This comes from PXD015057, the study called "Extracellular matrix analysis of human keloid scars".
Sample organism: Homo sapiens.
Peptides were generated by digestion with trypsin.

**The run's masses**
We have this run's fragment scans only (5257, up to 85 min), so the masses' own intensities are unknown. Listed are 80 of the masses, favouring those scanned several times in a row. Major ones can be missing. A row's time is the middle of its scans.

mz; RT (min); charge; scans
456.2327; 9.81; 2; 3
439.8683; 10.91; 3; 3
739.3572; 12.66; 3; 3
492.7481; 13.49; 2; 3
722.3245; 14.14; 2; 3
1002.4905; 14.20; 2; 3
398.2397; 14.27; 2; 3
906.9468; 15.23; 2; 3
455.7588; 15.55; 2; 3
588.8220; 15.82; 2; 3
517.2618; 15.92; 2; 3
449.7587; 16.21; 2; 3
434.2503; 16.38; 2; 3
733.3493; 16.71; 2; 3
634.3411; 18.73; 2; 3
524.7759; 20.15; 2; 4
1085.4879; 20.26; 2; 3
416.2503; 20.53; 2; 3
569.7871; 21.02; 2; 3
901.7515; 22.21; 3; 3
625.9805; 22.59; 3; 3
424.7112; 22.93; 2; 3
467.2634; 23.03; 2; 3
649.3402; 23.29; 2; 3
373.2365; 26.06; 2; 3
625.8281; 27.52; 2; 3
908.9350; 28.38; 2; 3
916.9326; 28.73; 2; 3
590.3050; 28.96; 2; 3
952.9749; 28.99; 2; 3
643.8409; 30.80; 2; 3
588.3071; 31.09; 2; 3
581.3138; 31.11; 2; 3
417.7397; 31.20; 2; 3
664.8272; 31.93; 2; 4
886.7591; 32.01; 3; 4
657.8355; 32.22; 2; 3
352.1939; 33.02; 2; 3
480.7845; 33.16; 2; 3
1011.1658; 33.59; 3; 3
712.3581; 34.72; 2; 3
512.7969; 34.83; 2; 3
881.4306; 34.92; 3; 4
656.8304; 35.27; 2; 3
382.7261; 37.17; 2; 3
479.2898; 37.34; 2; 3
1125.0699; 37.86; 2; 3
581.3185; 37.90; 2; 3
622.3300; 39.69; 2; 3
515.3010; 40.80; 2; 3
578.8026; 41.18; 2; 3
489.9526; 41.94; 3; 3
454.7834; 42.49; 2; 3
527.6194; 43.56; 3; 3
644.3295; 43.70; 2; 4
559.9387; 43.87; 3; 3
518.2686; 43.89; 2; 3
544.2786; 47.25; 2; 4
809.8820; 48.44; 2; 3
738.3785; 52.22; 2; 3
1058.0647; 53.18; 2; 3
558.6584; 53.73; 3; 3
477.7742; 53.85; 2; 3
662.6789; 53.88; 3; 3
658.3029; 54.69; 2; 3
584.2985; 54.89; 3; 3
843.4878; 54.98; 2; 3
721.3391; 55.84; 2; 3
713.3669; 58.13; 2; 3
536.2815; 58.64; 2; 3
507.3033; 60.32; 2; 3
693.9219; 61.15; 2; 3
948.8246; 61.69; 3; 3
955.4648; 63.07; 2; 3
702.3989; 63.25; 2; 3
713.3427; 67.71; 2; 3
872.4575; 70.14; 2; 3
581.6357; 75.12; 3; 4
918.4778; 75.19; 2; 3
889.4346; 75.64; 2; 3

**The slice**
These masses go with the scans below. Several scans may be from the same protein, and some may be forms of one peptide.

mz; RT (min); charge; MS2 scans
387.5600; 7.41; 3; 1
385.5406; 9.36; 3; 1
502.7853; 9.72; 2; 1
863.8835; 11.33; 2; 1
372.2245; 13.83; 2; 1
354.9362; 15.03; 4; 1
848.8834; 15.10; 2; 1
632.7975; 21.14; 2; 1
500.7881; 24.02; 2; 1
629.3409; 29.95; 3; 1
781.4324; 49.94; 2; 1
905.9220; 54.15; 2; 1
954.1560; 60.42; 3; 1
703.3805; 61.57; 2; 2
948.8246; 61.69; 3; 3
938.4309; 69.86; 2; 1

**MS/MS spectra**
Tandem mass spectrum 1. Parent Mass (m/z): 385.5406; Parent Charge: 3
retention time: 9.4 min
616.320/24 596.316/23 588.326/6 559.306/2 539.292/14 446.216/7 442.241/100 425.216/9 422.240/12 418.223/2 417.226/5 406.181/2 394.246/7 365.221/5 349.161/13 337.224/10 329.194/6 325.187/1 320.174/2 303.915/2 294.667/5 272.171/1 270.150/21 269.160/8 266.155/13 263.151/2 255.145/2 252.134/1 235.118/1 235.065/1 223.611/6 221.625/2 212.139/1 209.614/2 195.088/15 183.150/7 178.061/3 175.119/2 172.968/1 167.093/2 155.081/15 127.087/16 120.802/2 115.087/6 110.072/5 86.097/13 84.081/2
Peptide call: no peptide assigned

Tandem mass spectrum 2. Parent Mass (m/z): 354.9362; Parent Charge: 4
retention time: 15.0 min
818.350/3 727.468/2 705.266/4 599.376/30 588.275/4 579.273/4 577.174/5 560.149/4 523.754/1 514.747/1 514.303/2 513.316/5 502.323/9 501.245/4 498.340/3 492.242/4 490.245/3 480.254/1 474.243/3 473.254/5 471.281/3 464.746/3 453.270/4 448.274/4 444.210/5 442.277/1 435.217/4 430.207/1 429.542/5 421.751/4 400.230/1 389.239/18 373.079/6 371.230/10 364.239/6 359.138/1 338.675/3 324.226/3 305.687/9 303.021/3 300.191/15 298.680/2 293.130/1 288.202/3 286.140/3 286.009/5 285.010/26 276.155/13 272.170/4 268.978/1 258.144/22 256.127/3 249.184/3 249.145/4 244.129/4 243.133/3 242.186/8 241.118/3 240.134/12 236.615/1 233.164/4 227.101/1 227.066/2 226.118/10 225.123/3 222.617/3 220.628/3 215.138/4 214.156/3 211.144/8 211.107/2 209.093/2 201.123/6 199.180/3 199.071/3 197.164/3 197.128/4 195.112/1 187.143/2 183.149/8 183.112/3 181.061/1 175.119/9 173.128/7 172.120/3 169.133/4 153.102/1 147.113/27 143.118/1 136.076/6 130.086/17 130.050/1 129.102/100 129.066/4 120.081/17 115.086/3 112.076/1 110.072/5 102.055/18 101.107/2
Peptide call: EDDVGTGAGLLEIK (60%); else anything else (40%)
Interpreted peaks: 101.107 immonium K, 102.055 a1, 129.102 y1-H2O, 130.086 y1-NH3, 147.113 y1, 227.066 b2-H2O, 242.186 y2-H2O, 371.230 y3-H2O, 389.239 y3, 502.323 y4

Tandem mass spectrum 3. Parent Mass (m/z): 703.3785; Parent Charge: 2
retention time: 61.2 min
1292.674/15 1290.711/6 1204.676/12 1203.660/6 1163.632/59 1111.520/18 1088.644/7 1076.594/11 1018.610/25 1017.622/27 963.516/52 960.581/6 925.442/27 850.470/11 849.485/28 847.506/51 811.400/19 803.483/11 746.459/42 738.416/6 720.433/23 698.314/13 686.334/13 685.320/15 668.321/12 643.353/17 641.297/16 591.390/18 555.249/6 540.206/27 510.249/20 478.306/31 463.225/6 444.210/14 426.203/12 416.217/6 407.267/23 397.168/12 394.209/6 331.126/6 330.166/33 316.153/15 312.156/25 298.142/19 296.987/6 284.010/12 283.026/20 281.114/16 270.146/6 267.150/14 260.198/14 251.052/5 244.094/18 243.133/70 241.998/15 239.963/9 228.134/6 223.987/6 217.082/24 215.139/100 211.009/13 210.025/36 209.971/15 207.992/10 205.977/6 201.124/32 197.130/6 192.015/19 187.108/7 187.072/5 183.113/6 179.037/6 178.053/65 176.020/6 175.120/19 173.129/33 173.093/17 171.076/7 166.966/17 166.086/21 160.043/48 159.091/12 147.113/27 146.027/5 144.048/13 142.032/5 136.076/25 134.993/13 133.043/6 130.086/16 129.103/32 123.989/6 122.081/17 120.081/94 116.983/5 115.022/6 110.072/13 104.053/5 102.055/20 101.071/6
Peptide call: IESLNEEIAFLK (90%)
Interpreted peaks: 102.055 immonium E, 120.081 immonium F, 129.103 y1-H2O, 130.086 y1-NH3, 147.113 y1, 215.139 a2, 243.133 b2, 260.198 y2, 312.156 b3-H2O, 330.166 b3, 407.267 y3, 444.210 int ESLN, 478.306 y4, 591.390 y5, 668.321 b6-H2O, 686.334 b6, 720.433 y6, 849.485 y7, 963.516 y8, 1076.594 y9, 1163.632 y10, 1292.674 y11

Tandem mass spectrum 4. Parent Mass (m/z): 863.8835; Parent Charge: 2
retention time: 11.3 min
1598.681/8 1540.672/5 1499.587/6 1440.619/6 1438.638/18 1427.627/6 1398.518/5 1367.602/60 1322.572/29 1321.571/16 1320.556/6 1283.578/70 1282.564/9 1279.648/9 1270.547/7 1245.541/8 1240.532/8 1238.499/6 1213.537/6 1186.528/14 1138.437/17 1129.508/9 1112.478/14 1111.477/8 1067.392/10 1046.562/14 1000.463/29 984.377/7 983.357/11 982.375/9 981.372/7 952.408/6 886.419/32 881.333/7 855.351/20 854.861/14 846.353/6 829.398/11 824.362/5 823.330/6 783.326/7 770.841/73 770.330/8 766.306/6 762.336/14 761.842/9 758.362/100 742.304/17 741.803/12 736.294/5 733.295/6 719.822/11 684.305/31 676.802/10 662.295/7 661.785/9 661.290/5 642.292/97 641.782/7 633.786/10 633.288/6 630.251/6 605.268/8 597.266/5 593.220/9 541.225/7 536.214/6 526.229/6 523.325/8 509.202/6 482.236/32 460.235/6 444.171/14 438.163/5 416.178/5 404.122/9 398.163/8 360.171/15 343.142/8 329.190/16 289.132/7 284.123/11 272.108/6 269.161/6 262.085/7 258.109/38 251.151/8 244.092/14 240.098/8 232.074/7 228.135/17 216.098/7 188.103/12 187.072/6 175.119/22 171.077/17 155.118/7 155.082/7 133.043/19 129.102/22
Peptide call: KC[Carbamidomethyl]APGTC[Carbamidomethyl]QNLDGSYR (99%)
Interpreted peaks: 133.043 immonium C(cam), 175.119 y1, 272.108 b2-NH3, 289.132 b2, 343.142 b3-NH3, 360.171 b3, 482.236 y4, 597.266 y5, 684.305 y12 2+, 719.822 y13 2+, 1112.478 y9, 1213.537 y10, 1245.541 b11, 1270.547 y11, 1367.602 y12, 1438.638 y13, 1598.681 y14

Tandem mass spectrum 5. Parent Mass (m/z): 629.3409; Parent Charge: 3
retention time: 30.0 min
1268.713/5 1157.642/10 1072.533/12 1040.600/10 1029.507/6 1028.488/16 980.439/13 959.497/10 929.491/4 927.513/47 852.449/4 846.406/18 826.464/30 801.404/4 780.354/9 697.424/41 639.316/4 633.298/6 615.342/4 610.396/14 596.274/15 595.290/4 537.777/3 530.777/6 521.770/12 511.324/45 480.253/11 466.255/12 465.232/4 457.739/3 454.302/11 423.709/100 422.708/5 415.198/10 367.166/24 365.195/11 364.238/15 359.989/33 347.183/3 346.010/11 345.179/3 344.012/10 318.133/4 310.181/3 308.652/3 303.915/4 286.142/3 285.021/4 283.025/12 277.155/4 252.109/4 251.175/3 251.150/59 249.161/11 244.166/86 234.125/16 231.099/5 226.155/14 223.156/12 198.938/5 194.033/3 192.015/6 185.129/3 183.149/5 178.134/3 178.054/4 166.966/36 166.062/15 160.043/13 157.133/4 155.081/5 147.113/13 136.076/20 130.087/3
Peptide call: LHINHNN[Deamidated]LTESVGPLPK with an M+2 precursor (65%); else LHINHN[Deamidated]NLTESVGPLPK with an M+2 precursor (20%); else anything else (15%)
Interpreted peaks (first sequence): 130.087 y1-NH3, 147.113 y1, 155.081 int GP, 223.156 a2, 226.155 y2-H2O, 231.099 int TE, 244.166 y2, 251.150 b2, 252.109 int NH, 364.238 b3, 365.195 b6 2+, 422.708 b7 2+, 454.302 y4, 511.324 y5, 610.396 y6, 615.342 b5, 697.424 y7, 826.464 y8, 927.513 y9, 1040.600 y10

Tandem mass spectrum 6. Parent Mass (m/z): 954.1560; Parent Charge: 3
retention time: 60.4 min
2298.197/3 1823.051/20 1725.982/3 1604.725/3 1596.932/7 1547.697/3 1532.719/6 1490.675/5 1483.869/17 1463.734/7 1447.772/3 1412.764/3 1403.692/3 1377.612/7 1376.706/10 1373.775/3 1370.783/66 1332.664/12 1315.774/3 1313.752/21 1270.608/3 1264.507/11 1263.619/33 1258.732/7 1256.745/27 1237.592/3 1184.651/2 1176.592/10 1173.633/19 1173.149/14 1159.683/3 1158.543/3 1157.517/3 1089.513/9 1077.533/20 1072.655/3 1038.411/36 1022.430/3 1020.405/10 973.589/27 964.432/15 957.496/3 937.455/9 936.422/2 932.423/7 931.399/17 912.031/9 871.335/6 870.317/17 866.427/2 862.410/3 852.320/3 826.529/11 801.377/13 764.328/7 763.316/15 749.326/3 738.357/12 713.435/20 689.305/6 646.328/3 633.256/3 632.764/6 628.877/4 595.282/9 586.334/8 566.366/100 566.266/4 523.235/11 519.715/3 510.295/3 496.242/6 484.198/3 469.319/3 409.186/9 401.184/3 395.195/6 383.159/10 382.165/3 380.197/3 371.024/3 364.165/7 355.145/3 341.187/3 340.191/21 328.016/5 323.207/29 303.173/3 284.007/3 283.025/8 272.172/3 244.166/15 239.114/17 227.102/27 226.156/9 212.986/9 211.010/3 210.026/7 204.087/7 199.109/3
Peptide call: THTC[Carbamidomethyl]PP[Oxidation]C[Carbamidomethyl]PAPELLGGPSVFLFPPKPK (30%); else THTC[Carbamidomethyl]P[Oxidation]PC[Carbamidomethyl]PAPELLGGPSVFLFPPKPK (30%); else anything else (40%)
Positional isomers that this scan does not fully resolve.
Interpreted peaks (first sequence): 199.109 int PE-CO, 226.156 y2-H2O, 227.102 int PE, 239.114 b2, 244.166 y2, 323.207 int PPK, 395.195 int PAPE, 469.319 y4, 484.198 b8 2+, 510.295 int PELLG, 519.715 b9 2+, 566.366 y5, 628.877 y11 2+, 632.764 b11 2+, 689.305 b12 2+, 713.435 y6, 826.529 y7, 852.320 b7-H2O, 870.317 b7, 912.031 y17 2+, 973.589 y8, 1020.405 b9-H2O, 1038.411 b9, 1072.655 y9, 1159.683 y10, 1256.745 y11, 1264.507 b11, 1313.752 y12, 1370.783 y13, 1377.612 b12, 1483.869 y14, 1490.675 b13, 1547.697 b14, 1596.932 y15, 1604.725 b15, 1725.982 y16, 1823.051 y17

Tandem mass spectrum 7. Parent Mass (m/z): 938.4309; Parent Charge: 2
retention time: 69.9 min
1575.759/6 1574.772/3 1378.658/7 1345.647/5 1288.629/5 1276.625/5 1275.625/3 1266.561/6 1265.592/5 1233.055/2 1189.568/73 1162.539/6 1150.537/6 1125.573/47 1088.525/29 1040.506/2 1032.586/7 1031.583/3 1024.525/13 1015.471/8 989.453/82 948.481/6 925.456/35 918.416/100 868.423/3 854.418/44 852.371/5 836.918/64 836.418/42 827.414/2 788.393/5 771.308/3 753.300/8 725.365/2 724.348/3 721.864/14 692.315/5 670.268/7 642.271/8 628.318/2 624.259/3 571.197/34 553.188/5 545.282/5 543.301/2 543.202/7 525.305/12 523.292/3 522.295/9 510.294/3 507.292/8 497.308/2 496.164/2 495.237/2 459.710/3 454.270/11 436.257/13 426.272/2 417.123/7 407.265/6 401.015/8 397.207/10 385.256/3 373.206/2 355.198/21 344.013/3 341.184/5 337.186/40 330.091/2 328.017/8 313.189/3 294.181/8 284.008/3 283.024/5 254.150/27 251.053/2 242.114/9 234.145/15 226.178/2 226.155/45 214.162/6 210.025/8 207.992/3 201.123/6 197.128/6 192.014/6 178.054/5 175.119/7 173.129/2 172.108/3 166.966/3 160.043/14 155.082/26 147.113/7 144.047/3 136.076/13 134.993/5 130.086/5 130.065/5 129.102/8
Peptide call: C[Carbamidomethyl]WSPGVTVAPEM[Oxidation]C[Carbamidomethyl]PIR (99%)
Interpreted peaks: 175.119 y1, 242.114 int SPG, 254.150 int PGV, 341.184 int SPGV, 355.198 int PGVT, 385.256 y3, 397.207 int VAPE, 495.237 y8 2+, 525.305 int PGVTVA, 545.282 y4, 692.315 y5, 721.864 y13 2+, 854.418 y7-CH4SO, 918.416 y7, 925.456 y8-CH4SO, 989.453 y8, 1024.525 y9-CH4SO, 1088.525 y9, 1125.573 y10-CH4SO, 1189.568 y10, 1288.629 y11, 1345.647 y12

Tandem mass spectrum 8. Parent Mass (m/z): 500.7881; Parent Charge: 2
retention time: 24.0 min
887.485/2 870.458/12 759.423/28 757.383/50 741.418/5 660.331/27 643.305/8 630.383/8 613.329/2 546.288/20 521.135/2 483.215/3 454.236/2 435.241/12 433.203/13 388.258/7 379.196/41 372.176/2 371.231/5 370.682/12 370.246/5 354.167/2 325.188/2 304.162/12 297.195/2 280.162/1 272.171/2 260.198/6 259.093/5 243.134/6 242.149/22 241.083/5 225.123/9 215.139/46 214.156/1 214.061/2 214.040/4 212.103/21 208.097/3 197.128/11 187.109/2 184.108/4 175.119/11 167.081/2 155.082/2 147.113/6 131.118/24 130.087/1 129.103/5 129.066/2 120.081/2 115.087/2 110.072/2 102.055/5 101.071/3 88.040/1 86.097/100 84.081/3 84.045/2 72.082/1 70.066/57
Peptide call: LQEEIQLK (99%)
Interpreted peaks: 84.045 immonium E-H2O, 84.081 immonium K-NH3, 86.097 immonium L/I, 101.071 immonium Q, 102.055 immonium E, 129.103 y1-H2O, 130.087 y1-NH3, 147.113 y1, 214.156 a2, 225.123 b2-NH3, 242.149 b2, 260.198 y2, 354.167 b3-NH3, 370.246 y3-H2O, 371.231 y3-NH3, 372.176 int EEI, 388.258 y3, 435.241 y7-H2O 2+, 483.215 b4-NH3, 613.329 b5, 630.383 y5, 741.418 y6-H2O, 759.423 y6, 870.458 y7-NH3, 887.485 y7
Further peaks fit a co-eluting peptide: ELPNIEER [z=2] - 175.119 y1, 243.134 b2, 304.162 y2, 433.203 y3, 546.288 y4, 660.331 y5, 757.383 y6

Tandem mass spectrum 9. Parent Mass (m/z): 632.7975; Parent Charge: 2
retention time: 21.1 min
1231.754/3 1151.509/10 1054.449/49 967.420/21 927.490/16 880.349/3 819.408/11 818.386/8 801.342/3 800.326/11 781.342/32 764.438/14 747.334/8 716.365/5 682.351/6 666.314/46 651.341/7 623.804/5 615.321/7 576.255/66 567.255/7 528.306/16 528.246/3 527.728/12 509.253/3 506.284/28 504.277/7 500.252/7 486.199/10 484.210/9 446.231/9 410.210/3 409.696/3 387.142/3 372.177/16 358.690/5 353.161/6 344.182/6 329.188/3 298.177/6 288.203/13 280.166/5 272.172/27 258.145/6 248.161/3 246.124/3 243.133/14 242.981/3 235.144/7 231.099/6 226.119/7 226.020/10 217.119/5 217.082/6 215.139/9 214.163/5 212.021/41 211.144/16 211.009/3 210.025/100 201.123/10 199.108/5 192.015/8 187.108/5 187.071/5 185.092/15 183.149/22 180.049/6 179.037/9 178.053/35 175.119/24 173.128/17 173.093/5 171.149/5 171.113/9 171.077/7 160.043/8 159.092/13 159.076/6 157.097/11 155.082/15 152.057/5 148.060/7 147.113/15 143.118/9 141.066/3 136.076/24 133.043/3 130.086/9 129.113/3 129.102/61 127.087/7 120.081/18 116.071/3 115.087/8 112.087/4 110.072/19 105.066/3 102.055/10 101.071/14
Peptide call: LPSWDC[Carbamidomethyl]PHPR (99%)
Interpreted peaks: 110.072 immonium H, 112.087 immonium R-NH3, 129.113 immonium R, 133.043 immonium C(cam), 159.092 immonium W, 175.119 y1, 183.149 a2, 211.144 b2, 272.172 y2, 280.166 b3-H2O, 298.177 b3, 484.210 y7 2+, 486.199 int PSWD, 506.284 y4, 527.728 y8 2+, 567.255 y9-H2O 2+, 576.255 y9 2+, 666.314 y5, 781.342 y6, 967.420 y7, 1054.449 y8, 1151.509 y9

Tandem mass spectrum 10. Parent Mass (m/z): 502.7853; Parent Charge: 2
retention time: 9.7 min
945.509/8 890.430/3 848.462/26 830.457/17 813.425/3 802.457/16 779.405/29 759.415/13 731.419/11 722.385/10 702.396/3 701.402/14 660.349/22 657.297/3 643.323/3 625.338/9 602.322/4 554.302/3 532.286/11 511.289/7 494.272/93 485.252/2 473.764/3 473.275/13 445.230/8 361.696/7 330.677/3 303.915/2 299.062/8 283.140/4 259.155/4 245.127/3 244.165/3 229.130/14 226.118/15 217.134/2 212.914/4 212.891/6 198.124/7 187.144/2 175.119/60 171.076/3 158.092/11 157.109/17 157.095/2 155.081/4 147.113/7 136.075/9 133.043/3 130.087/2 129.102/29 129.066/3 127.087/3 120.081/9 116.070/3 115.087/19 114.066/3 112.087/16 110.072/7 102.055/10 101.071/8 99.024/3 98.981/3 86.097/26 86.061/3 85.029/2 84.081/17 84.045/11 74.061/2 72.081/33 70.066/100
Peptide call: RFVEQVAR (99%)
Interpreted peaks: 72.081 immonium V, 84.045 immonium E-H2O, 101.071 immonium Q, 102.055 immonium E, 112.087 immonium R-NH3, 120.081 immonium F, 157.109 y1-H2O, 158.092 y1-NH3, 175.119 y1, 229.130 y2-NH3, 330.677 b5 2+, 473.275 y4, 494.272 p-NH3 2+, 532.286 b4, 602.322 y5, 643.323 b5-NH3, 660.349 b5, 701.402 y6, 731.419 a6, 759.415 b6, 802.457 a7, 813.425 b7-NH3, 830.457 b7, 848.462 y7

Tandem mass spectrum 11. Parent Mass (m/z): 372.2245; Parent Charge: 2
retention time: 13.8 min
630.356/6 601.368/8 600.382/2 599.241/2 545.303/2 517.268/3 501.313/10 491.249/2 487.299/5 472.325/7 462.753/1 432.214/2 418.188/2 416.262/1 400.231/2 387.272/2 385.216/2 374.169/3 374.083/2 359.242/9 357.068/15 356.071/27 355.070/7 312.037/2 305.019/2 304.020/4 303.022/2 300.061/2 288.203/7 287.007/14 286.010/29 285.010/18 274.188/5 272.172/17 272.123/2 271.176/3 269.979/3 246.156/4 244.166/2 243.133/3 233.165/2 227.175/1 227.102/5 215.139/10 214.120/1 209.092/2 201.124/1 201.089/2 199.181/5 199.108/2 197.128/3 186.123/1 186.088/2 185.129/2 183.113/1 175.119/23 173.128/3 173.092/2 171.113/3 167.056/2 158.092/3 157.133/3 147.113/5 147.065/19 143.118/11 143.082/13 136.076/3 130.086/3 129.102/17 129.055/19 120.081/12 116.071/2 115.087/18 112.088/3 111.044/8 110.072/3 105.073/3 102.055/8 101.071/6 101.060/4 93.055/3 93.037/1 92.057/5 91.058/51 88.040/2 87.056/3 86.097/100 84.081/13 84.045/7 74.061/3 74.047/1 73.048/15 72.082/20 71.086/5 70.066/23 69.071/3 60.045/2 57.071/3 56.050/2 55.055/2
Peptide call: AAEILAR (60%); else anything else (40%)
Interpreted peaks: 84.045 immonium E-H2O, 86.097 immonium L/I, 102.055 immonium E, 112.088 immonium R-NH3, 115.087 a2, 143.082 b2, 158.092 y1-NH3, 175.119 y1, 246.156 y2, 272.123 b3, 359.242 y3, 472.325 y4, 601.368 y5

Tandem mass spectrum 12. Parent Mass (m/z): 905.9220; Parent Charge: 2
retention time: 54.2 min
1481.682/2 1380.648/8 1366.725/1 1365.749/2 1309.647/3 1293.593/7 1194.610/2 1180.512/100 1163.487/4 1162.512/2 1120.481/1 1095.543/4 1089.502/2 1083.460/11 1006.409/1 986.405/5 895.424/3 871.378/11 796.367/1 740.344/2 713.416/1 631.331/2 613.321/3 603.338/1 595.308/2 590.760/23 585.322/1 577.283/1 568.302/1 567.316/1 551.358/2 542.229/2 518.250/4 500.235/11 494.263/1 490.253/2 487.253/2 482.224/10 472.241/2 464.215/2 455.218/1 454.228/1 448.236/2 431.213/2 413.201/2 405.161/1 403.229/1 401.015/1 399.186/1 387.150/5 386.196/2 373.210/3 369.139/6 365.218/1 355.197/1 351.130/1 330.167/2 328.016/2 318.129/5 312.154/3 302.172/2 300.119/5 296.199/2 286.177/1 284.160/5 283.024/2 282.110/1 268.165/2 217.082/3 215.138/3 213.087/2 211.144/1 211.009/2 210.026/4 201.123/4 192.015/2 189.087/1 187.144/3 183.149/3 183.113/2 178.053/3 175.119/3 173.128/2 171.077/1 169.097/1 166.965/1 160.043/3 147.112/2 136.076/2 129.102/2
Peptide call: ISETSLPPDMYEC[Carbamidomethyl]LR (99%)
Interpreted peaks: 136.076 immonium Y, 171.077 int TS-H2O, 173.128 a2, 175.119 y1, 183.113 b2-H2O, 183.149 int LP-CO, 189.087 int TS, 201.123 b2, 211.144 int LP, 213.087 int PD, 217.082 int SE, 300.119 int SET-H2O, 302.172 a3, 312.154 b3-H2O, 318.129 int SET, 330.167 b3, 405.161 int SETS, 413.201 b4-H2O, 431.213 b4, 448.236 y3, 490.253 a5, 500.235 b5-H2O, 518.250 b5, 542.229 y8 2+, 577.283 y4, 590.760 y9 2+, 603.338 a6, 613.321 b6-H2O, 631.331 b6, 740.344 y5, 871.378 y6, 986.405 y7, 1083.460 y8, 1162.512 y9-H2O, 1163.487 y9-NH3, 1180.512 y9, 1293.593 y10, 1380.648 y11, 1481.682 y12

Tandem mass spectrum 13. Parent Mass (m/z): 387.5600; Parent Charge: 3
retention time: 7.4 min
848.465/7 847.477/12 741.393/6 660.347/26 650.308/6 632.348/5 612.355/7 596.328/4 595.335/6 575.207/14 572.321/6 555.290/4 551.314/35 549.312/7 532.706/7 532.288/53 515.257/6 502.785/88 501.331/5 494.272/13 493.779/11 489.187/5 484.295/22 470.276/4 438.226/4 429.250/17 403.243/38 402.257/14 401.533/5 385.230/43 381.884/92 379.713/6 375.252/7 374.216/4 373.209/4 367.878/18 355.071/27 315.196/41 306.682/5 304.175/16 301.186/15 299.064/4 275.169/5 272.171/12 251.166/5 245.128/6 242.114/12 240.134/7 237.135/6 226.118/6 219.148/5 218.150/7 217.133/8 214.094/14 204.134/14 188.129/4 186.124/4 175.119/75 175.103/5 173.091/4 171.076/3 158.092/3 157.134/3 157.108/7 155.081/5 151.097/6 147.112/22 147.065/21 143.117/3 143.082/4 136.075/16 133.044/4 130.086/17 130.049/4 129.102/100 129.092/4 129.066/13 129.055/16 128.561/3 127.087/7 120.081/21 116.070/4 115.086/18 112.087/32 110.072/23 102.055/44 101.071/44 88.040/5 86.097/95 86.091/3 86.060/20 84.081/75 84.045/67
Relative to scan 10, this peptide measures about 156.10 Da heavier. Recurring here: that scan's b4, b5 and y1.
Peptide call: RFVEQVARR (99%)
Interpreted peaks: 84.045 immonium E-H2O, 101.071 immonium Q, 102.055 immonium E, 112.087 immonium R-NH3, 120.081 immonium F, 157.108 y1-H2O, 158.092 y1-NH3, 175.119 y1, 251.166 y4 2+, 304.175 b2, 306.682 y5-NH3 2+, 315.196 y5 2+, 375.252 a3, 379.713 y6 2+, 381.884 p-NH3 3+, 385.230 b3-H2O, 402.257 y3, 403.243 b3, 429.250 y7 2+, 484.295 y4-NH3, 493.779 b8 2+, 494.272 y8-NH3 2+, 501.331 y4, 502.785 y8 2+, 515.257 b4-NH3, 532.288 b4, 612.355 y5-NH3, 632.348 a5, 660.347 b5

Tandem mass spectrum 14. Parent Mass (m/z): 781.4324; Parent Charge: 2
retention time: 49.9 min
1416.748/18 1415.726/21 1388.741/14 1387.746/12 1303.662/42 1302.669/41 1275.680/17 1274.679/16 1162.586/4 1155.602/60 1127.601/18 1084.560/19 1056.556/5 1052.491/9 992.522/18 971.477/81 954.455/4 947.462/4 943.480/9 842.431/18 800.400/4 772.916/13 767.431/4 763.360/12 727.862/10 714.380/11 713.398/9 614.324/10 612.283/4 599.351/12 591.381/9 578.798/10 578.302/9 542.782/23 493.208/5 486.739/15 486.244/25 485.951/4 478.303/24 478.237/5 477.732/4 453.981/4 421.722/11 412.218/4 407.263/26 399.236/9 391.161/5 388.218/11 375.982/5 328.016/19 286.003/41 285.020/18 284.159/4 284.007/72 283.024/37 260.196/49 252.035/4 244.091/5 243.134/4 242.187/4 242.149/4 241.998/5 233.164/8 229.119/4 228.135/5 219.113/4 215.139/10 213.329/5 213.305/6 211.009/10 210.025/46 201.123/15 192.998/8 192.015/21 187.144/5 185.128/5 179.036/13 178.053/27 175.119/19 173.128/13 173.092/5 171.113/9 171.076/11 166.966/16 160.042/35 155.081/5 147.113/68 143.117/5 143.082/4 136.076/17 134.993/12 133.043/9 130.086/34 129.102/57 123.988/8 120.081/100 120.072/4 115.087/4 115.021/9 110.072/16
Compared with scan 3, the neutral mass is about 156.11 Da heavier. The peaks in common include scan 3's y1, y2, y3, y4 and y5. Shifted by that mass: scan 3's b2 to 399.236 (b3 here), b6 to 842.431 (b7 here).
Peptide call: RIESLNEEIAFLK (99%)
Interpreted peaks: 120.081 immonium F, 129.102 y1-H2O, 130.086 y1-NH3, 147.113 y1, 173.128 int SL-CO, 185.128 int IA, 201.123 int SL, 215.139 int IE-CO, 219.113 int AF, 228.135 int LN, 242.187 y2-H2O, 243.134 int IE, 244.091 int NE, 260.196 y2, 399.236 b3, 407.263 y3, 421.722 b7 2+, 477.732 b8-NH3 2+, 478.237 b8-NH3 2+ isotope, 478.303 y4, 486.244 b8 2+, 542.782 b9 2+, 578.302 b10 2+, 591.381 y5, 599.351 b5, 713.398 b6, 772.916 p-NH3 2+, 842.431 b7, 943.480 a8, 954.455 b8-NH3, 971.477 b8, 1084.560 b9, 1127.601 a10, 1155.602 b10, 1274.679 y11-H2O, 1275.680 y11-H2O isotope, 1302.669 b11, 1303.662 b11 isotope, 1387.746 y12-H2O, 1388.741 y12-NH3, 1415.726 b12

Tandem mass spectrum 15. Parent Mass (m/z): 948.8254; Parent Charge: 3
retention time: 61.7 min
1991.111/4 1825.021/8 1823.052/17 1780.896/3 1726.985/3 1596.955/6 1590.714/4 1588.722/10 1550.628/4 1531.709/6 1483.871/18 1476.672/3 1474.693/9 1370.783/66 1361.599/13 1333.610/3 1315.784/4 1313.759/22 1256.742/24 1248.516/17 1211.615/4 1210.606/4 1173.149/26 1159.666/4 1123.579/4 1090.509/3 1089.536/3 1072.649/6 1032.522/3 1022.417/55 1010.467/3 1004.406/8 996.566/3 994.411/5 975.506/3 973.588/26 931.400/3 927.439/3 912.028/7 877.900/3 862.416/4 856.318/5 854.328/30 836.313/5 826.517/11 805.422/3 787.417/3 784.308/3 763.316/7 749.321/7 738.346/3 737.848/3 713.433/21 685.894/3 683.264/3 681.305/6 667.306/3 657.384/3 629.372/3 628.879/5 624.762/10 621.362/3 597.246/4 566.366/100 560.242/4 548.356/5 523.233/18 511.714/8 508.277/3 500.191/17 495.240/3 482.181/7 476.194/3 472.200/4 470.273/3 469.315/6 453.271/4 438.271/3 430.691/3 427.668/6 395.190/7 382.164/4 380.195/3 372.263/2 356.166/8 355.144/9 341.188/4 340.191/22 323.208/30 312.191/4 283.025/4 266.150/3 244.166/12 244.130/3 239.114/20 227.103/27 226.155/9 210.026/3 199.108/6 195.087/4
Peptide call: THTC[Carbamidomethyl]PPC[Carbamidomethyl]PAPELLGGPSVFLFPPKPK (98%)
Interpreted peaks: 199.108 int PE-CO, 226.155 y2-H2O, 227.103 int PE, 239.114 b2, 244.166 y2, 266.150 int PAP, 323.208 int PPK, 355.144 int C[Carbamidomethyl]PP, 372.263 y3, 395.190 int PAPE, 427.668 b7 2+, 453.271 int PELL, 469.315 y4, 472.200 a4, 476.194 b8 2+, 482.181 b4-H2O, 500.191 b4, 508.277 int PAPEL, 511.714 b9 2+, 523.233 int PPC[Carbamidomethyl]PA, 560.242 b10 2+, 566.366 y5, 597.246 b5, 621.362 int PAPELL, 624.762 b11 2+, 628.879 y11 2+, 657.384 y12 2+, 681.305 b12 2+, 685.894 y13 2+, 713.433 y6, 737.848 b13 2+, 738.346 b13 2+ isotope, 826.517 y7, 836.313 b7-H2O, 854.328 b7, 877.900 b17-H2O 2+, 912.028 y17 2+, 927.439 b18-H2O 2+, 973.588 y8, 1004.406 b9-H2O, 1022.417 b9, 1072.649 y9, 1173.149 y22 2+, 1248.516 b11, 1256.742 y11, 1313.759 y12, 1333.610 a12, 1361.599 b12, 1370.783 y13, 1474.693 b13, 1483.871 y14, 1531.709 b14, 1588.722 b15, 1596.955 y15, 1823.052 y17

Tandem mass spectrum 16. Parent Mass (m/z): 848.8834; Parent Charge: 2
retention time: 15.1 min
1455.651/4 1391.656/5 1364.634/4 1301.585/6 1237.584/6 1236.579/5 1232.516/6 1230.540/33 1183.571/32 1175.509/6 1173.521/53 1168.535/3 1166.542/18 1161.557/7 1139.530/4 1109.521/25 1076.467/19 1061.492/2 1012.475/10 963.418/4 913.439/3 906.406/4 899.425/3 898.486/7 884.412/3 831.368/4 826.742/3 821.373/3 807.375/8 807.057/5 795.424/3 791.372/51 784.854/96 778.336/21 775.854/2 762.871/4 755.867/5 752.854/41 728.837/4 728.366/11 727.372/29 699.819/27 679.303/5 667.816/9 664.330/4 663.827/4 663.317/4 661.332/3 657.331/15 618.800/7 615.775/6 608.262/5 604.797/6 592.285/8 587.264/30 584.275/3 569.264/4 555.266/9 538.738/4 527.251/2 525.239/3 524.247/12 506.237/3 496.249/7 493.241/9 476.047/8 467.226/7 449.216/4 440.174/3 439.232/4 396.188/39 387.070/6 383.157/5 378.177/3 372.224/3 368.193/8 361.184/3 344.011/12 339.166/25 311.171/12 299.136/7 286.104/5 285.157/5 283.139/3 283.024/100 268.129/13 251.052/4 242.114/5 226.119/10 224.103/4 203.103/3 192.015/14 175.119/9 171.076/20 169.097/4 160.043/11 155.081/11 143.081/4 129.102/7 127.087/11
Peptide call: [Gln->pyro-Glu]-QVQGNPSPDEMDIQR (45%); else [Gln->pyro-Glu]-QVQNGPSPDEMDIQR (30%); else anything else (25%)
The order of two neighbouring residues is in doubt.
Interpreted peaks (first sequence): 175.119 y1, 285.157 int VQG, 299.136 int NPS, 311.171 a3, 339.166 b3, 368.193 a4, 378.177 b4-H2O, 396.188 b4, 784.854 y14-NH3 2+, 791.372 b8, 906.406 b9, 1301.585 y11

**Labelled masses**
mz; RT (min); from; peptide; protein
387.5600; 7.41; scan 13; RFVEQVARR; COL6A2
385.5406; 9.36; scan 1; unknown; -
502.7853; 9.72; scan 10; RFVEQVAR; COL6A2
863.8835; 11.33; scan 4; KC[Carbamidomethyl]APGTC[Carbamidomethyl]QNLDGSYR; FBN1
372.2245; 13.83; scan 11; AAEILAR (uncertain); -
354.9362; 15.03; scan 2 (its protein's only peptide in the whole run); EDDVGTGAGLLEIK (uncertain); CCT3, if the peptide is right (rests on one peptide)
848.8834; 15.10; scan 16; [Gln->pyro-Glu]-QVQGNPSPDEMDIQR (only a guess); -
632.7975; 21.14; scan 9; LPSWDC[Carbamidomethyl]PHPR; CCN5
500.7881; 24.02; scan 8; LQEEIQLK; DES
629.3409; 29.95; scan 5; LHINHNN[Deamidated]LTESVGPLPK with an M+2 precursor (uncertain); LUM
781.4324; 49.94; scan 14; RIESLNEEIAFLK; DES
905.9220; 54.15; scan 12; ISETSLPPDMYEC[Carbamidomethyl]LR; LUM
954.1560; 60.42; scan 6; THTC[Carbamidomethyl]PP[Oxidation]C[Carbamidomethyl]PAPELLGGPSVFLFPPKPK (only a guess); Immunoglobulin gamma-1 heavy chain (P0DOX5) (or a close relative), if the peptide is right
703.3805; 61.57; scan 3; IESLNEEIAFLK; DES
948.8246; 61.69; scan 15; THTC[Carbamidomethyl]PPC[Carbamidomethyl]PAPELLGGPSVFLFPPKPK; Immunoglobulin gamma-1 heavy chain (P0DOX5) (or a close relative)
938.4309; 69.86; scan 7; C[Carbamidomethyl]WSPGVTVAPEM[Oxidation]C[Carbamidomethyl]PIR; FBN1

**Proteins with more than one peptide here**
- Scans 3, 8 and 14: 3 peptides of Desmin (DES, P17661). These scans cover residues 194-201 and 228-240 of its 470 residues.
- Scans 4 and 7: 2 peptides of Fibrillin-1 (FBN1, P35555). These scans cover residues 365-380 and 1983-1997 of its 2871 residues.
- Scans 5 and 12: 2 peptides of Lumican (LUM, P51884). These scans cover residues 121-137 and 316-330 of its 338 residues.
- Scans 10 and 13: 2 peptides of Collagen alpha-2(VI) chain (COL6A2, P12110). These scans cover residues 854-862 of its 1019 residues.